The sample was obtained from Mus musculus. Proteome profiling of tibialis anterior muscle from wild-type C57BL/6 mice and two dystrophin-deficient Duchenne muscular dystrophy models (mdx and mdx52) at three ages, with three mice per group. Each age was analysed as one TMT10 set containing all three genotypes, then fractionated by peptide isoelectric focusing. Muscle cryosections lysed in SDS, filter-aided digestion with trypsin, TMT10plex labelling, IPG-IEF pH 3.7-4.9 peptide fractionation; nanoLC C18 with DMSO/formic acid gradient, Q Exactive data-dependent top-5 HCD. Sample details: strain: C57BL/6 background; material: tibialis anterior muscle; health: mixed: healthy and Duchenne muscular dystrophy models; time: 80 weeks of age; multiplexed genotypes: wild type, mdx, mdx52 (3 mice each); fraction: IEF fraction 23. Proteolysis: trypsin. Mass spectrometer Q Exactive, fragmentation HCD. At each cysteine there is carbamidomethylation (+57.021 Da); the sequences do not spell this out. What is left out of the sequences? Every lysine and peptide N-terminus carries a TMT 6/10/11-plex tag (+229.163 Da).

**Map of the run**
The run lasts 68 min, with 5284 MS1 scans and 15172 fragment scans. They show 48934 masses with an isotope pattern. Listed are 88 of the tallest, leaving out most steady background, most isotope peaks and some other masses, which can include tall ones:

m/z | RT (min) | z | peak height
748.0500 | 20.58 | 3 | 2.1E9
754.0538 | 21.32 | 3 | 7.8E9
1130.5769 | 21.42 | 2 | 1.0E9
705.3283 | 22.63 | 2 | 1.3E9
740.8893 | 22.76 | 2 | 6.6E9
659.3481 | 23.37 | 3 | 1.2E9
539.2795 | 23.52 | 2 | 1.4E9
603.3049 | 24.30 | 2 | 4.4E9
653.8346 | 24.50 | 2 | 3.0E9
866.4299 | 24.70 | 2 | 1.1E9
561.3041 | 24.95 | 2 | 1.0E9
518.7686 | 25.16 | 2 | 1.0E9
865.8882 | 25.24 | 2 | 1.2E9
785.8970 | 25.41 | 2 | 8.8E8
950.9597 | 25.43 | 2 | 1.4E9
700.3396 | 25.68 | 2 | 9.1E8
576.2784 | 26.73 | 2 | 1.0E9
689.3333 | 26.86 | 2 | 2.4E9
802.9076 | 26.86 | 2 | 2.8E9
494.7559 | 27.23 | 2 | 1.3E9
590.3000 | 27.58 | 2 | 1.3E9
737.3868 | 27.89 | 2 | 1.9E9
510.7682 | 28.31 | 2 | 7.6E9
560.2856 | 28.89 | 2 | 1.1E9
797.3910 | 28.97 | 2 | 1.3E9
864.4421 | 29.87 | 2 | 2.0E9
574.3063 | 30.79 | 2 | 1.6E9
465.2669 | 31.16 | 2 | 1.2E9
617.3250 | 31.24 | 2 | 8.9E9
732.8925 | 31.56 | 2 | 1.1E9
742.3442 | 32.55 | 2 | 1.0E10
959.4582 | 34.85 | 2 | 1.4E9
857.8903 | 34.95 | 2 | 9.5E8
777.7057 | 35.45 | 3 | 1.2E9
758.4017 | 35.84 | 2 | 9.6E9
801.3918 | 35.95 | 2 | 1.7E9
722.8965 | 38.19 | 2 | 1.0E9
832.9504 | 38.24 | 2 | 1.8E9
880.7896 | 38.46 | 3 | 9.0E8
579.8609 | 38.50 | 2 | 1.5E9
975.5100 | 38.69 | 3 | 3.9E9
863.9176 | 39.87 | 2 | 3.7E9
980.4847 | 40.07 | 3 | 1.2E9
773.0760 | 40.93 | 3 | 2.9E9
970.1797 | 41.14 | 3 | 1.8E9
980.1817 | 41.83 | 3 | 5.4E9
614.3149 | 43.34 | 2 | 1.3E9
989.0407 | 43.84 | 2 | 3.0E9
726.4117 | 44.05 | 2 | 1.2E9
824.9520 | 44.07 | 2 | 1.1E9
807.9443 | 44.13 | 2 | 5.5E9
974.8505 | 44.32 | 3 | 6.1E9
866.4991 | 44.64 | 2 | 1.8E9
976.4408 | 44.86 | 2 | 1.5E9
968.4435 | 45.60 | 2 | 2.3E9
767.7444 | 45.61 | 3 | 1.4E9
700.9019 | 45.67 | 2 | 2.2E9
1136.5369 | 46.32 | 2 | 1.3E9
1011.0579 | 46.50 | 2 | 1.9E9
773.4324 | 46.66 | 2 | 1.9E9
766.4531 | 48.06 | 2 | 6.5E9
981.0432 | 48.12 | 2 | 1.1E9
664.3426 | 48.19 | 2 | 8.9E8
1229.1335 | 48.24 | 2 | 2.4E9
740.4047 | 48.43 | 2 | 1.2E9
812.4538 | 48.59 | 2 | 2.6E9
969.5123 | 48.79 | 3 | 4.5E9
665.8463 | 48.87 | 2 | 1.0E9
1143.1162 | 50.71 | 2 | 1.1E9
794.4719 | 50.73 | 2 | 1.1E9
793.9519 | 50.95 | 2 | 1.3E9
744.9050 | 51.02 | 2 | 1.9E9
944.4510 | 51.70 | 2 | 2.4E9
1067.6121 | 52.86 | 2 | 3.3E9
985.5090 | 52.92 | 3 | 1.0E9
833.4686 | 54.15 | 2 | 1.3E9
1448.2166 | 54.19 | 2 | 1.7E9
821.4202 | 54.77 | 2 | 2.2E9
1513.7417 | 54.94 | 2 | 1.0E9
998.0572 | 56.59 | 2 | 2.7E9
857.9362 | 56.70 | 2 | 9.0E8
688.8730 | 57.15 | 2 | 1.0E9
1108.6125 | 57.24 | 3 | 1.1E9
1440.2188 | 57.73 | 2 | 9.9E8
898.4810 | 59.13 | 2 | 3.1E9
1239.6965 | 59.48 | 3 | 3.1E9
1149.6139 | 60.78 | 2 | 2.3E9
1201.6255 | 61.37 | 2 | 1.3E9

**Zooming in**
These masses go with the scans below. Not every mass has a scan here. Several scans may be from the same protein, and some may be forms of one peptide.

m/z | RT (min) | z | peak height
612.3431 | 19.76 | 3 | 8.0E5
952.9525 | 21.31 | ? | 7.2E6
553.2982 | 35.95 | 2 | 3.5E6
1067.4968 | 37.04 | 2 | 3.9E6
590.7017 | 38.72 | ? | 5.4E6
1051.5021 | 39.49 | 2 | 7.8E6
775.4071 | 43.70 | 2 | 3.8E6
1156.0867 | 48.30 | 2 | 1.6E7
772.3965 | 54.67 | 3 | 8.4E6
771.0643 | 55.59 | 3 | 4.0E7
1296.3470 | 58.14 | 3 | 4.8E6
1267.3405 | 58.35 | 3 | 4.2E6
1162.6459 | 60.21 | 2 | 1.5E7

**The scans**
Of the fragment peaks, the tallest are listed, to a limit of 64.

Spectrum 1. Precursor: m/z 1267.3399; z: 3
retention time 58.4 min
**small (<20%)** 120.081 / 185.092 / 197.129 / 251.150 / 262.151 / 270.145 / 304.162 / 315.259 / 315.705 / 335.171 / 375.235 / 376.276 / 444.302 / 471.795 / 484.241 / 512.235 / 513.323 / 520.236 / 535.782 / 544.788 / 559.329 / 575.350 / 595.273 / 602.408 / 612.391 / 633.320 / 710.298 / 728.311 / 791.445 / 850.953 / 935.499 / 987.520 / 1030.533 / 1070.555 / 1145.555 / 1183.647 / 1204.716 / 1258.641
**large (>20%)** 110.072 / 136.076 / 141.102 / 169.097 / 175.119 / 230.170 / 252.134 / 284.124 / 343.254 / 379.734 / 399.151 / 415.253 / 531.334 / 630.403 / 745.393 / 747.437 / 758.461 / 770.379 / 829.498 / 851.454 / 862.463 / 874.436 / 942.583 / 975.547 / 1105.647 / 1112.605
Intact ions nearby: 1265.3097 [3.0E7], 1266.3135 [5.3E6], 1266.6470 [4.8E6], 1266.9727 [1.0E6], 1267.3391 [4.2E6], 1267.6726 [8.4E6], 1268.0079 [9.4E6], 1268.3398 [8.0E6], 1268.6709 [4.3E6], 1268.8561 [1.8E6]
Assignments: 175.119 (y1 +R); 262.151 (y2 +S); 375.235 (y3 +L); 575.350 (y5 +TV); 747.437 (y7 +AT); 862.463 (y8 +D); 975.547 (y9 +L); 1112.605 (y10 +H); 1183.647 (y11 +A); 850.953 (y16++); 343.254 (b1 +I); 444.302 (b2 +T); 531.334 (b3 +S); 630.403 (b4 +V); 758.461 (b5 +Q); 829.498 (b6 +A); 942.583 (b7 +I); 1105.647 (b8 +Y); 1204.716 (b9 +V); 513.323 (b3-H2O); 612.391 (b4-H2O); 315.259 (a1); 602.408 (a4); 141.102 (PA-CO internal); 169.097 (PA internal); 197.129 (VP internal); 251.150 (HL internal); 252.134 (PAT-H2O internal); 270.145 (PAT internal); 284.124 (PAD internal); 399.151 (PADD internal); 415.253 (TTVL internal); 512.235 (PADDL internal); 110.072 (immonium H); 120.081 (immonium F); 136.076 (immonium Y); 230.170 (cleaved tag); 851.454 (y16++ isotope)
Matches: {"ITSVQAIYVPADDLTDPAPATTFAHLDATTVLSR": 0.99}

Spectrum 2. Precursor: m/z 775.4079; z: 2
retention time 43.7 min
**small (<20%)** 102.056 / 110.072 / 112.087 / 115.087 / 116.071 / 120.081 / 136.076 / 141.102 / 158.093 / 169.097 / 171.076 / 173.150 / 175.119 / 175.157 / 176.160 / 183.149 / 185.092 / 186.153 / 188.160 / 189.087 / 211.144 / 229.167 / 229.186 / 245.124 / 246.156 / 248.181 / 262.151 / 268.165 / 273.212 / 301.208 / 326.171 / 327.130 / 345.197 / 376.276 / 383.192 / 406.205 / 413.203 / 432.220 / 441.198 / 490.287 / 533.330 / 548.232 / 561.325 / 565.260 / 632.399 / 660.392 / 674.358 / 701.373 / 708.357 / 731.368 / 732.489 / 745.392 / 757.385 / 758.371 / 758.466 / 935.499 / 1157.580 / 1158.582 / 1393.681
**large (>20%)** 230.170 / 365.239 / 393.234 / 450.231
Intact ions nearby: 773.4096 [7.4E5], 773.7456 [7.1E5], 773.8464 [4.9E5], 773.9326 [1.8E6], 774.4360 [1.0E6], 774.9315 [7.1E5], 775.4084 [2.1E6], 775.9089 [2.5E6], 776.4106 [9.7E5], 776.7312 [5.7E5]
Assignments: 175.119 (y1 +R); 262.151 (y2 +S); 450.231 (y4 +ST); 565.260 (y5 +D); 1157.580 (y11); 393.234 (b1 +Y); 490.287 (b2 +P); 561.325 (b3 +A); 660.392 (b4 +V); 158.093 (y1-NH3); 245.124 (y2-NH3); 432.220 (y4-H2O); 548.232 (y5-NH3); 757.385 (y7-H2O); 758.371 (y7-NH3); 365.239 (a1); 533.330 (a3); 632.399 (a4); 141.102 (PA-CO internal); 169.097 (PA internal); 171.076 (ST-H2O internal); 183.149 (PL-CO internal); 189.087 (ST internal); 211.144 (PL internal); 268.165 (PAV internal); 326.171 (DPL internal); 383.192 (PAVD internal); 413.203 (PLDS internal); 441.198 (DPLD internal); 112.087 (immonium R-NH3); 136.076 (immonium Y); 230.170 (cleaved tag)
Matches: {"YPAVDPLDSTSR": 0.99}

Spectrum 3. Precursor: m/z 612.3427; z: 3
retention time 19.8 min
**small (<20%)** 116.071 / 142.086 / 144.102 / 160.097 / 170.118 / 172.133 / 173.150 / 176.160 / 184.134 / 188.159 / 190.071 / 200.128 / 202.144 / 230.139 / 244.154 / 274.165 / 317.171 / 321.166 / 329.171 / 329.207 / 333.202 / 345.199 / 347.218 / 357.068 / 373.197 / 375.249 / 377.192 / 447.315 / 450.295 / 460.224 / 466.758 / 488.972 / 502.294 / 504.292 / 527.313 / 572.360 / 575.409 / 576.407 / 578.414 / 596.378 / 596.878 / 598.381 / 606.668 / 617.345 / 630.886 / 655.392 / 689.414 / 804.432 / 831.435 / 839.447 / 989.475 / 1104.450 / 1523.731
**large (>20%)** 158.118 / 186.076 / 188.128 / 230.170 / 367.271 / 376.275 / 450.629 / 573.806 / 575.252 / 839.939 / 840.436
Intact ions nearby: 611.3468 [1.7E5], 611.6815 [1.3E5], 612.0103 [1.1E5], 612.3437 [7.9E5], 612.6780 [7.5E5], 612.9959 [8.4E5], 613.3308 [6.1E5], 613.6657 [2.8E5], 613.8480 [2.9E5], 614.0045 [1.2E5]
Assignments: 376.275 (y1 +K); 447.315 (y2 +A); 689.414 (y4 +NQ); 630.886 (y7++ +KVD); 345.199 (b1 +D); 460.224 (b2 +D); 575.252 (b3 +D); 466.758 (b4++ +K); 573.806 (b6++ +VD); 606.668 (precursor-NH3+++); 230.170 (cleaved tag)
Matches: {"DDDKVDNQAK": 0.99}

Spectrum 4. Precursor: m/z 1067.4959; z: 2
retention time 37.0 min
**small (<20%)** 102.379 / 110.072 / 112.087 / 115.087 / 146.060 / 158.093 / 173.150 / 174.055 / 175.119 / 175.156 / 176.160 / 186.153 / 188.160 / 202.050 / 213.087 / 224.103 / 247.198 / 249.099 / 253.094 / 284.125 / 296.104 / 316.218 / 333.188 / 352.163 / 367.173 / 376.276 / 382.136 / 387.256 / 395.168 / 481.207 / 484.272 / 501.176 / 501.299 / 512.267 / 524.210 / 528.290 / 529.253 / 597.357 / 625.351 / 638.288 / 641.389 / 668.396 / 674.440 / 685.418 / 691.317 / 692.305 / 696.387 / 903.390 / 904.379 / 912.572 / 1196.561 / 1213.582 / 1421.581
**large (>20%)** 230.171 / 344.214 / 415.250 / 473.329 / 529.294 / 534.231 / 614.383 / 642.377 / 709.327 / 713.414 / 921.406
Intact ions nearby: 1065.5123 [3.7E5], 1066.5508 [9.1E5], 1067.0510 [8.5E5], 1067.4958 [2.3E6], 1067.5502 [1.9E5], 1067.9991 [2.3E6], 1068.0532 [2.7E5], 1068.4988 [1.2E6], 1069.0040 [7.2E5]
Assignments: 175.119 (y1 +R); 333.188 (y3 +GT); 638.288 (y5 +SW(diox)); 709.327 (y6 +A); 921.406 (y8 +PD); 1421.581 (y13); 344.214 (b1 +N); 415.250 (b2 +A); 529.294 (b3 +N); 642.377 (b4 +L); 713.414 (b5 +A); 1213.582 (b10); 158.093 (y1-NH3); 534.231 (y4-NH3); 691.317 (y6-H2O); 692.305 (y6-NH3); 903.390 (y8-H2O); 904.379 (y8-NH3); 512.267 (b3-NH3); 625.351 (b4-NH3); 696.387 (b5-NH3); 1196.561 (b10-NH3); 316.218 (a1); 387.256 (a2); 501.299 (a3); 614.383 (a4); 685.418 (a5); 213.087 (DP internal); 284.125 (ADP internal); 501.176 (PCGAD internal); 112.087 (immonium R-NH3); 230.171 (cleaved tag)
Matches: {"NANLAPCGADPDASW(diox)GTR": 0.90}

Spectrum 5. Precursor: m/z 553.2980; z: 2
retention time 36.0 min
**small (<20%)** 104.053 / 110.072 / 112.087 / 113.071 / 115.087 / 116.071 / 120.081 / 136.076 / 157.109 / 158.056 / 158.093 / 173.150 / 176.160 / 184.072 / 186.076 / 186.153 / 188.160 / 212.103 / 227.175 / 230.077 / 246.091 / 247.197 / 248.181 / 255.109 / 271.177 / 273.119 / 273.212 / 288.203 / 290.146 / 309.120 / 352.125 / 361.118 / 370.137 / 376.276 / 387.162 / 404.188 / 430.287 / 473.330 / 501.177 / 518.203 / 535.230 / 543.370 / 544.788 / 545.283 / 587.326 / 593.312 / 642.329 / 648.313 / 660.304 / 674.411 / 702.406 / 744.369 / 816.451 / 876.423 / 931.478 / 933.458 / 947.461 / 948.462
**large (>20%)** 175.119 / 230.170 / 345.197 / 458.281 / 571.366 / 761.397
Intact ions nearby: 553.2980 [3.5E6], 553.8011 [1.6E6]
Assignments: 175.119 (y1 +R); 290.146 (y2 +D); 404.188 (y3 +N); 535.230 (y4 +M); 648.313 (y5 +L); 761.397 (y6 +L); 345.197 (b1 +D); 458.281 (b2 +L); 571.366 (b3 +L); 702.406 (b4 +M); 816.451 (b5 +N); 931.478 (b6 +D); 157.109 (y1-H2O); 158.093 (y1-NH3); 273.119 (y2-NH3); 387.162 (y3-NH3); 518.203 (y4-NH3); 744.369 (y6-NH3); 430.287 (a2); 543.370 (a3); 674.411 (a4); 544.788 (precursor-NH3++); 227.175 (LL internal); 230.077 (ND internal); 246.091 (MN internal); 361.118 (MND internal); 104.053 (immonium M); 112.087 (immonium R-NH3); 230.170 (cleaved tag)
Matches: {"DLLMNDR": 0.99}

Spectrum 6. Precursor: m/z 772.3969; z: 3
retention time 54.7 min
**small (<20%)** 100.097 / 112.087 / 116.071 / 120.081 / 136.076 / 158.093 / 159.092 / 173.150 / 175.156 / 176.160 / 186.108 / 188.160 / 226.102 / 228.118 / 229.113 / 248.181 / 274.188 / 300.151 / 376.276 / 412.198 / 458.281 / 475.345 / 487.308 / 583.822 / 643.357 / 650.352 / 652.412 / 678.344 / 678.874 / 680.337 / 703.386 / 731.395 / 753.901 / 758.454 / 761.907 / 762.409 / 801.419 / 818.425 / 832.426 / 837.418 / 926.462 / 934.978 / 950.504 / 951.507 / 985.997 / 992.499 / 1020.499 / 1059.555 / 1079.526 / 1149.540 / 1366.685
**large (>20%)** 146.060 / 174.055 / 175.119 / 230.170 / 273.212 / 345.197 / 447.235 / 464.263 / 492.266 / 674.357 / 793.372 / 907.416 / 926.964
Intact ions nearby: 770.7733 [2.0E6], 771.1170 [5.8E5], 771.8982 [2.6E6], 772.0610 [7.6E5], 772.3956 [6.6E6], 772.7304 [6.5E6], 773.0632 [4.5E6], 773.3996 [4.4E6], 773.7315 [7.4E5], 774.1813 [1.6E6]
Assignments: 175.119 (y1 +R); 274.188 (y2 +V); 464.263 (y3 +W(kyn)); 680.337 (y5 +TD); 583.822 (y7++ +KE); 761.907 (y10++ +NLE); 985.997 (y13++ +FWD); 345.197 (b1 +D); 492.266 (b2 +F); 678.344 (b3 +W); 793.372 (b4 +D); 907.416 (b5 +N); 1020.499 (b6 +L); 1149.540 (b7 +E); 753.901 (b8++ +K); 818.425 (b9++ +E); 926.462 (b11++ +TD); 158.093 (y1-NH3); 447.235 (y3-NH3); 650.352 (a3); 992.499 (a6); 487.308 (EK internal); 703.386 (KETD internal); 112.087 (immonium R-NH3); 120.081 (immonium F); 159.092 (immonium W); 230.170 (cleaved tag); 762.409 (y10++ isotope); 926.964 (b11++ isotope)
Matches: {"DFWDNLEKETDW(kyn)VR": 0.90}

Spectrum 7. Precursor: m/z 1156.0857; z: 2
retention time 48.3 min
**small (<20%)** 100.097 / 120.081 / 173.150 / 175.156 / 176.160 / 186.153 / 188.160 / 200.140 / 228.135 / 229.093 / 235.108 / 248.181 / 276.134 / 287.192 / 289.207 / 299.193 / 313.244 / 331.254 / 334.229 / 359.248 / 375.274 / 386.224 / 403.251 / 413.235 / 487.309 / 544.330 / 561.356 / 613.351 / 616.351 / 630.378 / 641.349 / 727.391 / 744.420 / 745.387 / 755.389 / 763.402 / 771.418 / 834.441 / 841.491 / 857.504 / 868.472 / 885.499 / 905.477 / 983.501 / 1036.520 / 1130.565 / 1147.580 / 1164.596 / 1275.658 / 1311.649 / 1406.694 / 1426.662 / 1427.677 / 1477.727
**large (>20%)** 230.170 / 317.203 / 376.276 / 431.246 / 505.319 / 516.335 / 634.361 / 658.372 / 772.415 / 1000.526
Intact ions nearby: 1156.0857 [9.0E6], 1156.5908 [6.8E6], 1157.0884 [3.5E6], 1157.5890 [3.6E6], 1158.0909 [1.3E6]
Assignments: 376.276 (y1 +K); 505.319 (y2 +E); 634.361 (y3 +E); 763.402 (y4 +E); 834.441 (y5 +A); 905.477 (y6 +A); 1036.520 (y7 +M); 1311.649 (y9 +FQ); 1426.662 (y10 +D); 317.203 (b1 +S); 431.246 (b2 +N); 544.330 (b3 +L); 658.372 (b4 +N); 772.415 (b5 +N); 885.499 (b6 +I); 1000.526 (b7 +D); 1275.658 (b9 +FQ); 1406.694 (b10 +M); 1477.727 (b11 +A); 359.248 (y1-NH3); 487.309 (y2-H2O); 616.351 (y3-H2O); 745.387 (y4-H2O); 413.235 (b2-H2O); 641.349 (b4-NH3); 755.389 (b5-NH3); 868.472 (b6-NH3); 983.501 (b7-NH3); 1130.565 (b8-NH3); 289.207 (a1); 403.251 (a2); 516.335 (a3); 630.378 (a4); 744.420 (a5); 857.504 (a6); 200.140 (NL-CO internal); 228.135 (NL internal); 229.093 (NN internal); 276.134 (FQ internal); 120.081 (immonium F); 230.170 (cleaved tag); 1427.677 (y10 isotope)
Matches: {"SNLNNIDFQMAAEEEK": 0.99}

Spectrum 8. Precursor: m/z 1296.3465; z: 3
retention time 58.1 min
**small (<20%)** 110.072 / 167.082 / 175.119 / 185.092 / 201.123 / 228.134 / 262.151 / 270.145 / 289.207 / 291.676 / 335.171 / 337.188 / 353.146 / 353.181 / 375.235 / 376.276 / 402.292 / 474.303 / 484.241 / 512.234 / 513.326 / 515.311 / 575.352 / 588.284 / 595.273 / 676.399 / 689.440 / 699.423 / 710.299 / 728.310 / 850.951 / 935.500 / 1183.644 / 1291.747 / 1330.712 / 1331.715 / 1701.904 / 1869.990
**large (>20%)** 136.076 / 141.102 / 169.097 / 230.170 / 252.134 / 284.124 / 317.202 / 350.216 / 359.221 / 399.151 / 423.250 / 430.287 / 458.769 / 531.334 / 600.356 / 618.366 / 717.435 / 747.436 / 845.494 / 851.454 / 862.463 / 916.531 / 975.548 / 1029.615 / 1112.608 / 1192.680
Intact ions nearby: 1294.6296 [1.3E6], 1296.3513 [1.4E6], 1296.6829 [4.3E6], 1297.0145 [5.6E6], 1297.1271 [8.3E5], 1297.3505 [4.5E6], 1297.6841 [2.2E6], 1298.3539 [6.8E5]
Compared with scan 1, this peptide measures about 87.02 Da heavier. The peaks in common include scan 1's y3, y5, y7, y8, y9, y10, y11 and y16++. Shifted by that mass: scan 1's b2 to 531.334 (b3 here), b3 to 618.366 (b4 here), b4 to 717.435 (b5 here), b5 to 845.494 (b6 here), b6 to 916.531 (b7 here).
Assignments: 175.119 (y1 +R); 262.151 (y2 +S); 375.235 (y3 +L); 474.303 (y4 +V); 575.352 (y5 +T); 676.399 (y6 +T); 747.436 (y7 +A); 862.463 (y8 +D); 975.548 (y9 +L); 1112.608 (y10 +H); 1183.644 (y11 +A); 1330.712 (y12 +F); 850.951 (y16++); 317.202 (b1 +S); 430.287 (b2 +I); 531.334 (b3 +T); 618.366 (b4 +S); 717.435 (b5 +V); 845.494 (b6 +Q); 916.531 (b7 +A); 1029.615 (b8 +I); 1192.680 (b9 +Y); 1291.747 (b10 +V); 513.326 (b3-H2O); 600.356 (b4-H2O); 699.423 (b5-H2O); 289.207 (a1); 402.292 (a2); 689.440 (a5); 141.102 (PA-CO internal); 169.097 (PA internal); 201.123 (TV internal); 228.134 (VQ internal); 252.134 (PAT-H2O internal); 270.145 (PAT internal); 284.124 (PAD internal); 337.188 (PAPA internal); 399.151 (PADD internal); 512.234 (PADDL internal); 110.072 (immonium H); 136.076 (immonium Y); 230.170 (cleaved tag); 851.454 (y16++ isotope); 1331.715 (y12 isotope)
Matches: {"SITSVQAIYVPADDLTDPAPATTFAHLDATTVLSR": 0.99}

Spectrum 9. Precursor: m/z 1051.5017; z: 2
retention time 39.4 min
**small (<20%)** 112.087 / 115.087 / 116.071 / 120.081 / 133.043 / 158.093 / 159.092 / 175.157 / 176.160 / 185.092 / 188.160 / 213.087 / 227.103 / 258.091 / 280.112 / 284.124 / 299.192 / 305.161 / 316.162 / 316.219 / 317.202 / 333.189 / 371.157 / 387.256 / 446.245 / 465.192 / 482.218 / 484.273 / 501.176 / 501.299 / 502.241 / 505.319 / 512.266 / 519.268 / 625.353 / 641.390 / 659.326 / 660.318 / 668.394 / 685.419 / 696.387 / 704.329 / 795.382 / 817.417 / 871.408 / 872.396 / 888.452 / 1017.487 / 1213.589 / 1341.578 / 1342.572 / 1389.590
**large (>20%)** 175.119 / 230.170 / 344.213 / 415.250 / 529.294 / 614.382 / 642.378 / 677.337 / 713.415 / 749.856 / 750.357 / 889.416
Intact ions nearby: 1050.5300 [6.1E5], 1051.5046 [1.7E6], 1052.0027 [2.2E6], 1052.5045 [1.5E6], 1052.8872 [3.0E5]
Relative to scan 4, this peptide measures about 31.99 Da lighter. The peaks in common include scan 4's b1, b2, b3, b4, b5, b10, y1 and y3. Moved by the same mass: that scan's y6 to 677.337, y8 to 889.416, y13 to 1389.590.
Assignments: 175.119 (y1 +R); 333.189 (y3 +GT); 519.268 (y4 +W); 677.337 (y6 +AS); 889.416 (y8 +PD); 1389.590 (y13); 344.213 (b1 +N); 415.250 (b2 +A); 529.294 (b3 +N); 642.378 (b4 +L); 713.415 (b5 +A); 1213.589 (b10); 158.093 (y1-NH3); 316.162 (y3-NH3); 502.241 (y4-NH3); 659.326 (y6-H2O); 871.408 (y8-H2O); 872.396 (y8-NH3); 512.266 (b3-NH3); 625.353 (b4-NH3); 696.387 (b5-NH3); 316.219 (a1); 387.256 (a2); 501.299 (a3); 614.382 (a4); 685.419 (a5); 185.092 (DP-CO internal); 213.087 (DP internal); 258.091 (PC internal); 284.124 (ADP internal); 371.157 (PDAS internal); 501.176 (PCGAD internal); 112.087 (immonium R-NH3); 133.043 (immonium C(cam)); 159.092 (immonium W); 230.170 (cleaved tag)
Matches: {"NANLAPCGADPDASWGTR": 0.99}

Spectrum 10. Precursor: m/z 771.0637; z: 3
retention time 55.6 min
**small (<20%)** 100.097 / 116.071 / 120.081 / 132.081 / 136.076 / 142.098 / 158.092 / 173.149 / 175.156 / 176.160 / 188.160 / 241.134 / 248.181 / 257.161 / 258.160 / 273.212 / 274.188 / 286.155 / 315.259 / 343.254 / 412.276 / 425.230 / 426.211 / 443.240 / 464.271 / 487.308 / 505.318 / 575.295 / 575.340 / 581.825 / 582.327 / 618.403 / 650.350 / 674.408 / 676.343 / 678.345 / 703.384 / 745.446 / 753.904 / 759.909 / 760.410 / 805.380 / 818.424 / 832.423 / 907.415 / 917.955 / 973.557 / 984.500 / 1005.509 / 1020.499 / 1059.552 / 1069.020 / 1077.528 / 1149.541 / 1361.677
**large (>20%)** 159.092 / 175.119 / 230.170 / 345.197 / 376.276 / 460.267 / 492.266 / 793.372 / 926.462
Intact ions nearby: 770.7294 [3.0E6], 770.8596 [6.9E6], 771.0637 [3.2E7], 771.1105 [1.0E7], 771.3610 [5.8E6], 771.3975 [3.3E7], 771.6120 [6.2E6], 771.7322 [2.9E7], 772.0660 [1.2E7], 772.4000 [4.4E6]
Relative to scan 6, this peptide measures about 4.00 Da lighter. Recurring here: scan 6's b5, b6, b7, b8++, b9++, b11++, y1 and y2. Moved by the same mass, divided by the ion's charge: scan 6's y3 to 460.267, y5 to 676.343, y7++ to 581.825, y10++ to 759.909.
Assignments: 175.119 (y1 +R); 274.188 (y2 +V); 460.267 (y3 +W); 575.295 (y4 +D); 676.343 (y5 +T); 805.380 (y6 +E); 581.825 (y7++ +K); 759.909 (y10++ +NLE); 345.197 (b1 +D); 492.266 (b2 +F); 678.345 (b3 +W); 793.372 (b4 +D); 907.415 (b5 +N); 1020.499 (b6 +L); 1149.541 (b7 +E); 753.904 (b8++ +K); 818.424 (b9++ +E); 926.462 (b11++ +TD); 158.092 (y1-NH3); 257.161 (y2-NH3); 443.240 (y3-NH3); 917.955 (b11-NH3++); 464.271 (a2); 650.350 (a3); 258.160 (WV-CO internal); 286.155 (WV internal); 487.308 (EK internal); 703.384 (KETD internal); 120.081 (immonium F); 159.092 (immonium W); 230.170 (cleaved tag); 582.327 (y7++ isotope); 760.410 (y10++ isotope)
Matches: {"DFWDNLEKETDWVR": 0.99}

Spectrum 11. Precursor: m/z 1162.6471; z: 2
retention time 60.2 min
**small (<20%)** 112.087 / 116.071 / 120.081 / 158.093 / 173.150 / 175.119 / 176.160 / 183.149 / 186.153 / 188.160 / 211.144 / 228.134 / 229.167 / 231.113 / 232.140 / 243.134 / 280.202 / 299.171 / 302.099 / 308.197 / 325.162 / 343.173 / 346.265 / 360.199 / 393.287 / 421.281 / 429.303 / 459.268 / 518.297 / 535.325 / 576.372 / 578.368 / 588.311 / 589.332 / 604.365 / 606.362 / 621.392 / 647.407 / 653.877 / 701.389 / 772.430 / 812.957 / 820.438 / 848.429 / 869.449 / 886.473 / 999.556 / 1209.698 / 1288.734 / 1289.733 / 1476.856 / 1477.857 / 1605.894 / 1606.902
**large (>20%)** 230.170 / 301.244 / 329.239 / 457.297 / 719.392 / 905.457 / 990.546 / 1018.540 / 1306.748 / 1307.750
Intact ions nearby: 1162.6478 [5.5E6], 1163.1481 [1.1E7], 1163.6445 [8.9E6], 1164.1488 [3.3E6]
Assignments: 175.119 (y1 +R); 232.140 (y2 +G); 360.199 (y3 +Q); 459.268 (y4 +V); 588.311 (y5 +E); 701.389 (y6 +L); 772.430 (y7 +A); 886.473 (y8 +N); 999.556 (y9 +L); 1209.698 (y11 +PI); 1306.748 (y12 +P); 653.877 (y12++); 1476.856 (y14 +GL); 1605.894 (y15 +E); 329.239 (b1 +V); 457.297 (b2 +Q); 604.365 (b3 +F); 719.392 (b4 +D); 848.429 (b5 +E); 905.457 (b6 +G); 1018.540 (b7 +L); 158.093 (y1-NH3); 343.173 (y3-NH3); 869.449 (y8-NH3); 1288.734 (y12-H2O); 301.244 (a1); 429.303 (a2); 576.372 (a3); 820.438 (a5); 990.546 (a7); 183.149 (LP-CO internal); 211.144 (LP internal); 228.134 (LN internal); 243.134 (LE internal); 299.171 (LNA internal); 302.099 (DEG internal); 308.197 (LPP internal); 421.281 (LPPI internal); 535.325 (PPILN internal); 606.362 (PPILNA internal); 112.087 (immonium R-NH3); 120.081 (immonium F); 230.170 (cleaved tag); 1307.750 (y12 isotope); 1477.857 (y14 isotope); 1606.902 (y15 isotope)
Matches: {"VQFDEGLPPILNALEVQGR": 0.99}

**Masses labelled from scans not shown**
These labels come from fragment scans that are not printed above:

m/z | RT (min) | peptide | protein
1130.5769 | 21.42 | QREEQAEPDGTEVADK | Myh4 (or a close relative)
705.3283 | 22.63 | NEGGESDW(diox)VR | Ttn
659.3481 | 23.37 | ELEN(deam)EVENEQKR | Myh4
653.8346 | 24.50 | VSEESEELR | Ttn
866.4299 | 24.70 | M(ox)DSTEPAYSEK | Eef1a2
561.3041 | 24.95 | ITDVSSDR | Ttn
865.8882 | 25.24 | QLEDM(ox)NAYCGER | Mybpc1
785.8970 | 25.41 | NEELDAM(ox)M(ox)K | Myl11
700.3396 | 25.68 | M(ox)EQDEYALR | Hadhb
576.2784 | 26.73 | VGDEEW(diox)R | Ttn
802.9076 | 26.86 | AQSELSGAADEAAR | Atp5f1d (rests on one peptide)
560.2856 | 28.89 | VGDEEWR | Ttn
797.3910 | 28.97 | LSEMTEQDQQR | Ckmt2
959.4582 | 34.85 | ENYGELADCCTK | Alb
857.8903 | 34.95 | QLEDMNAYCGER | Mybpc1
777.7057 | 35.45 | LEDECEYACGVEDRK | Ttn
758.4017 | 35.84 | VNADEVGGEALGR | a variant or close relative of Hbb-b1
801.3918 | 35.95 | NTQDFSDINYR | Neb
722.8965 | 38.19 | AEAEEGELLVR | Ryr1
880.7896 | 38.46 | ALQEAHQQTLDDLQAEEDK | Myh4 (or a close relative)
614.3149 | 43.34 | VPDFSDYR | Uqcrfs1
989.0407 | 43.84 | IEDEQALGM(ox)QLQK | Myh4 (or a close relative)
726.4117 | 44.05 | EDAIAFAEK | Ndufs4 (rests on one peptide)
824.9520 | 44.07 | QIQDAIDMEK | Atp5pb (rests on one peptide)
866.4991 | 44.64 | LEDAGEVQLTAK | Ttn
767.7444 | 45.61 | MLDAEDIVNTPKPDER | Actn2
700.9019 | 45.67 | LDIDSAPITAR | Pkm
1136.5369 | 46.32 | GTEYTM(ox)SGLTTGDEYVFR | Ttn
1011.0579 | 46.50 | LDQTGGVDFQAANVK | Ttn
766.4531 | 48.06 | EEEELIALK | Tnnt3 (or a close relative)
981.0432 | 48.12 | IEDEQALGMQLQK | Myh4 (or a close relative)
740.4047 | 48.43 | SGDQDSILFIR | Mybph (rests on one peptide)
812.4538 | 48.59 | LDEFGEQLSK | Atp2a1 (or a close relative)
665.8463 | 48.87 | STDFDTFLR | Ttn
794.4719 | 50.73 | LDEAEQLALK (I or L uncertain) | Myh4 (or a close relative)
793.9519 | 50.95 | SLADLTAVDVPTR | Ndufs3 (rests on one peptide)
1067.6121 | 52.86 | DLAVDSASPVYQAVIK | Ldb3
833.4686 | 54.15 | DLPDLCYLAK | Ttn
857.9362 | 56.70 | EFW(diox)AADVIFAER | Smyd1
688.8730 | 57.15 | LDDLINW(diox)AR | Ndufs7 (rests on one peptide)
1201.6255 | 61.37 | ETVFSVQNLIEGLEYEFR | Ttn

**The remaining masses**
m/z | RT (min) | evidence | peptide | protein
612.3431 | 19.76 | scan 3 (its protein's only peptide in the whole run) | DDDKVDNQAK | Trip12 (rests on one peptide)
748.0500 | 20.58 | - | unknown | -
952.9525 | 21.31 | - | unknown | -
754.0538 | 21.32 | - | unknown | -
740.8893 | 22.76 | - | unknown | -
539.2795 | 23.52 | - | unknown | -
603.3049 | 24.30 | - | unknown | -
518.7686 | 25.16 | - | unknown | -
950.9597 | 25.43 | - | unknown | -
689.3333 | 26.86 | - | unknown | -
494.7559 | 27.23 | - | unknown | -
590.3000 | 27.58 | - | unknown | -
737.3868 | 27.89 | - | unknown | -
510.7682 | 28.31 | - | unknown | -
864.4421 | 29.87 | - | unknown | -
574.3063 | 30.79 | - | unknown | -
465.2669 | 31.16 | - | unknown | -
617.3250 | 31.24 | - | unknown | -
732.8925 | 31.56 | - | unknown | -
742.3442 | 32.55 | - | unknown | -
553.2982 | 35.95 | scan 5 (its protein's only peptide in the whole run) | DLLMNDR | Pds5a (or a close relative) (rests on one peptide)
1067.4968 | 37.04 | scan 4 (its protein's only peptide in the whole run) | NANLAPCGADPDASW(diox)GTR | Ablim2 (rests on one peptide)
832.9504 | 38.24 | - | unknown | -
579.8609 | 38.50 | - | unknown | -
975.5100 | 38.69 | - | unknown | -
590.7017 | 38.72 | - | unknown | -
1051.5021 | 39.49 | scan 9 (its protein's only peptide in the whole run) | NANLAPCGADPDASWGTR | Ablim2 (rests on one peptide)
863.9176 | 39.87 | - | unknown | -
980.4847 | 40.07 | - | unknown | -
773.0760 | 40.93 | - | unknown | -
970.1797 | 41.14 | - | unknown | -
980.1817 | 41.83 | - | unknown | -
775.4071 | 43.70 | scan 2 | YPAVDPLDSTSR | Atp5f1b
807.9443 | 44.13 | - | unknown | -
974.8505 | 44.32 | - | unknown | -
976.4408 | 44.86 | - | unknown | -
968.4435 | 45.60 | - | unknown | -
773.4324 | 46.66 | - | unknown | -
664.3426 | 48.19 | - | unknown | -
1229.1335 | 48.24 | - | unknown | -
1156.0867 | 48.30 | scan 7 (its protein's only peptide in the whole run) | SNLNNIDFQMAAEEEK | Adsl (rests on one peptide)
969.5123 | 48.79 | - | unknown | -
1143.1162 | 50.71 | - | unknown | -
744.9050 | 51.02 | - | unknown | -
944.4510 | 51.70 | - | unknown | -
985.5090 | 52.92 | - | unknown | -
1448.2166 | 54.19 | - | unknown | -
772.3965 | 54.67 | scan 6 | DFWDNLEKETDW(kyn)VR | Apoa1
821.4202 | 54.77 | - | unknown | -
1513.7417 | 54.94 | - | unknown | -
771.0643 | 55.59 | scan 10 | DFWDNLEKETDWVR | Apoa1
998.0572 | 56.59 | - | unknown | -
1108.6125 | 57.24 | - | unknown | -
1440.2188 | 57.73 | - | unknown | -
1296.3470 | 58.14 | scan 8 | SITSVQAIYVPADDLTDPAPATTFAHLDATTVLSR | Atp5f1b
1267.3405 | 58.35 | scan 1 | ITSVQAIYVPADDLTDPAPATTFAHLDATTVLSR | Atp5f1b
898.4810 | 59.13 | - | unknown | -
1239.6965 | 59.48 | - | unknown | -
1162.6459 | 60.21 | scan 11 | VQFDEGLPPILNALEVQGR | Atp5f1b
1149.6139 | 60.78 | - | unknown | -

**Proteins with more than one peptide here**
- Scans 1, 2, 8 and 11: 4 peptides of ATP synthase F(1) complex catalytic subunit beta, mitochondrial (Atp5f1b, P56480). These scans cover residues 73-91, 353-387 and 395-406 of its 529 residues.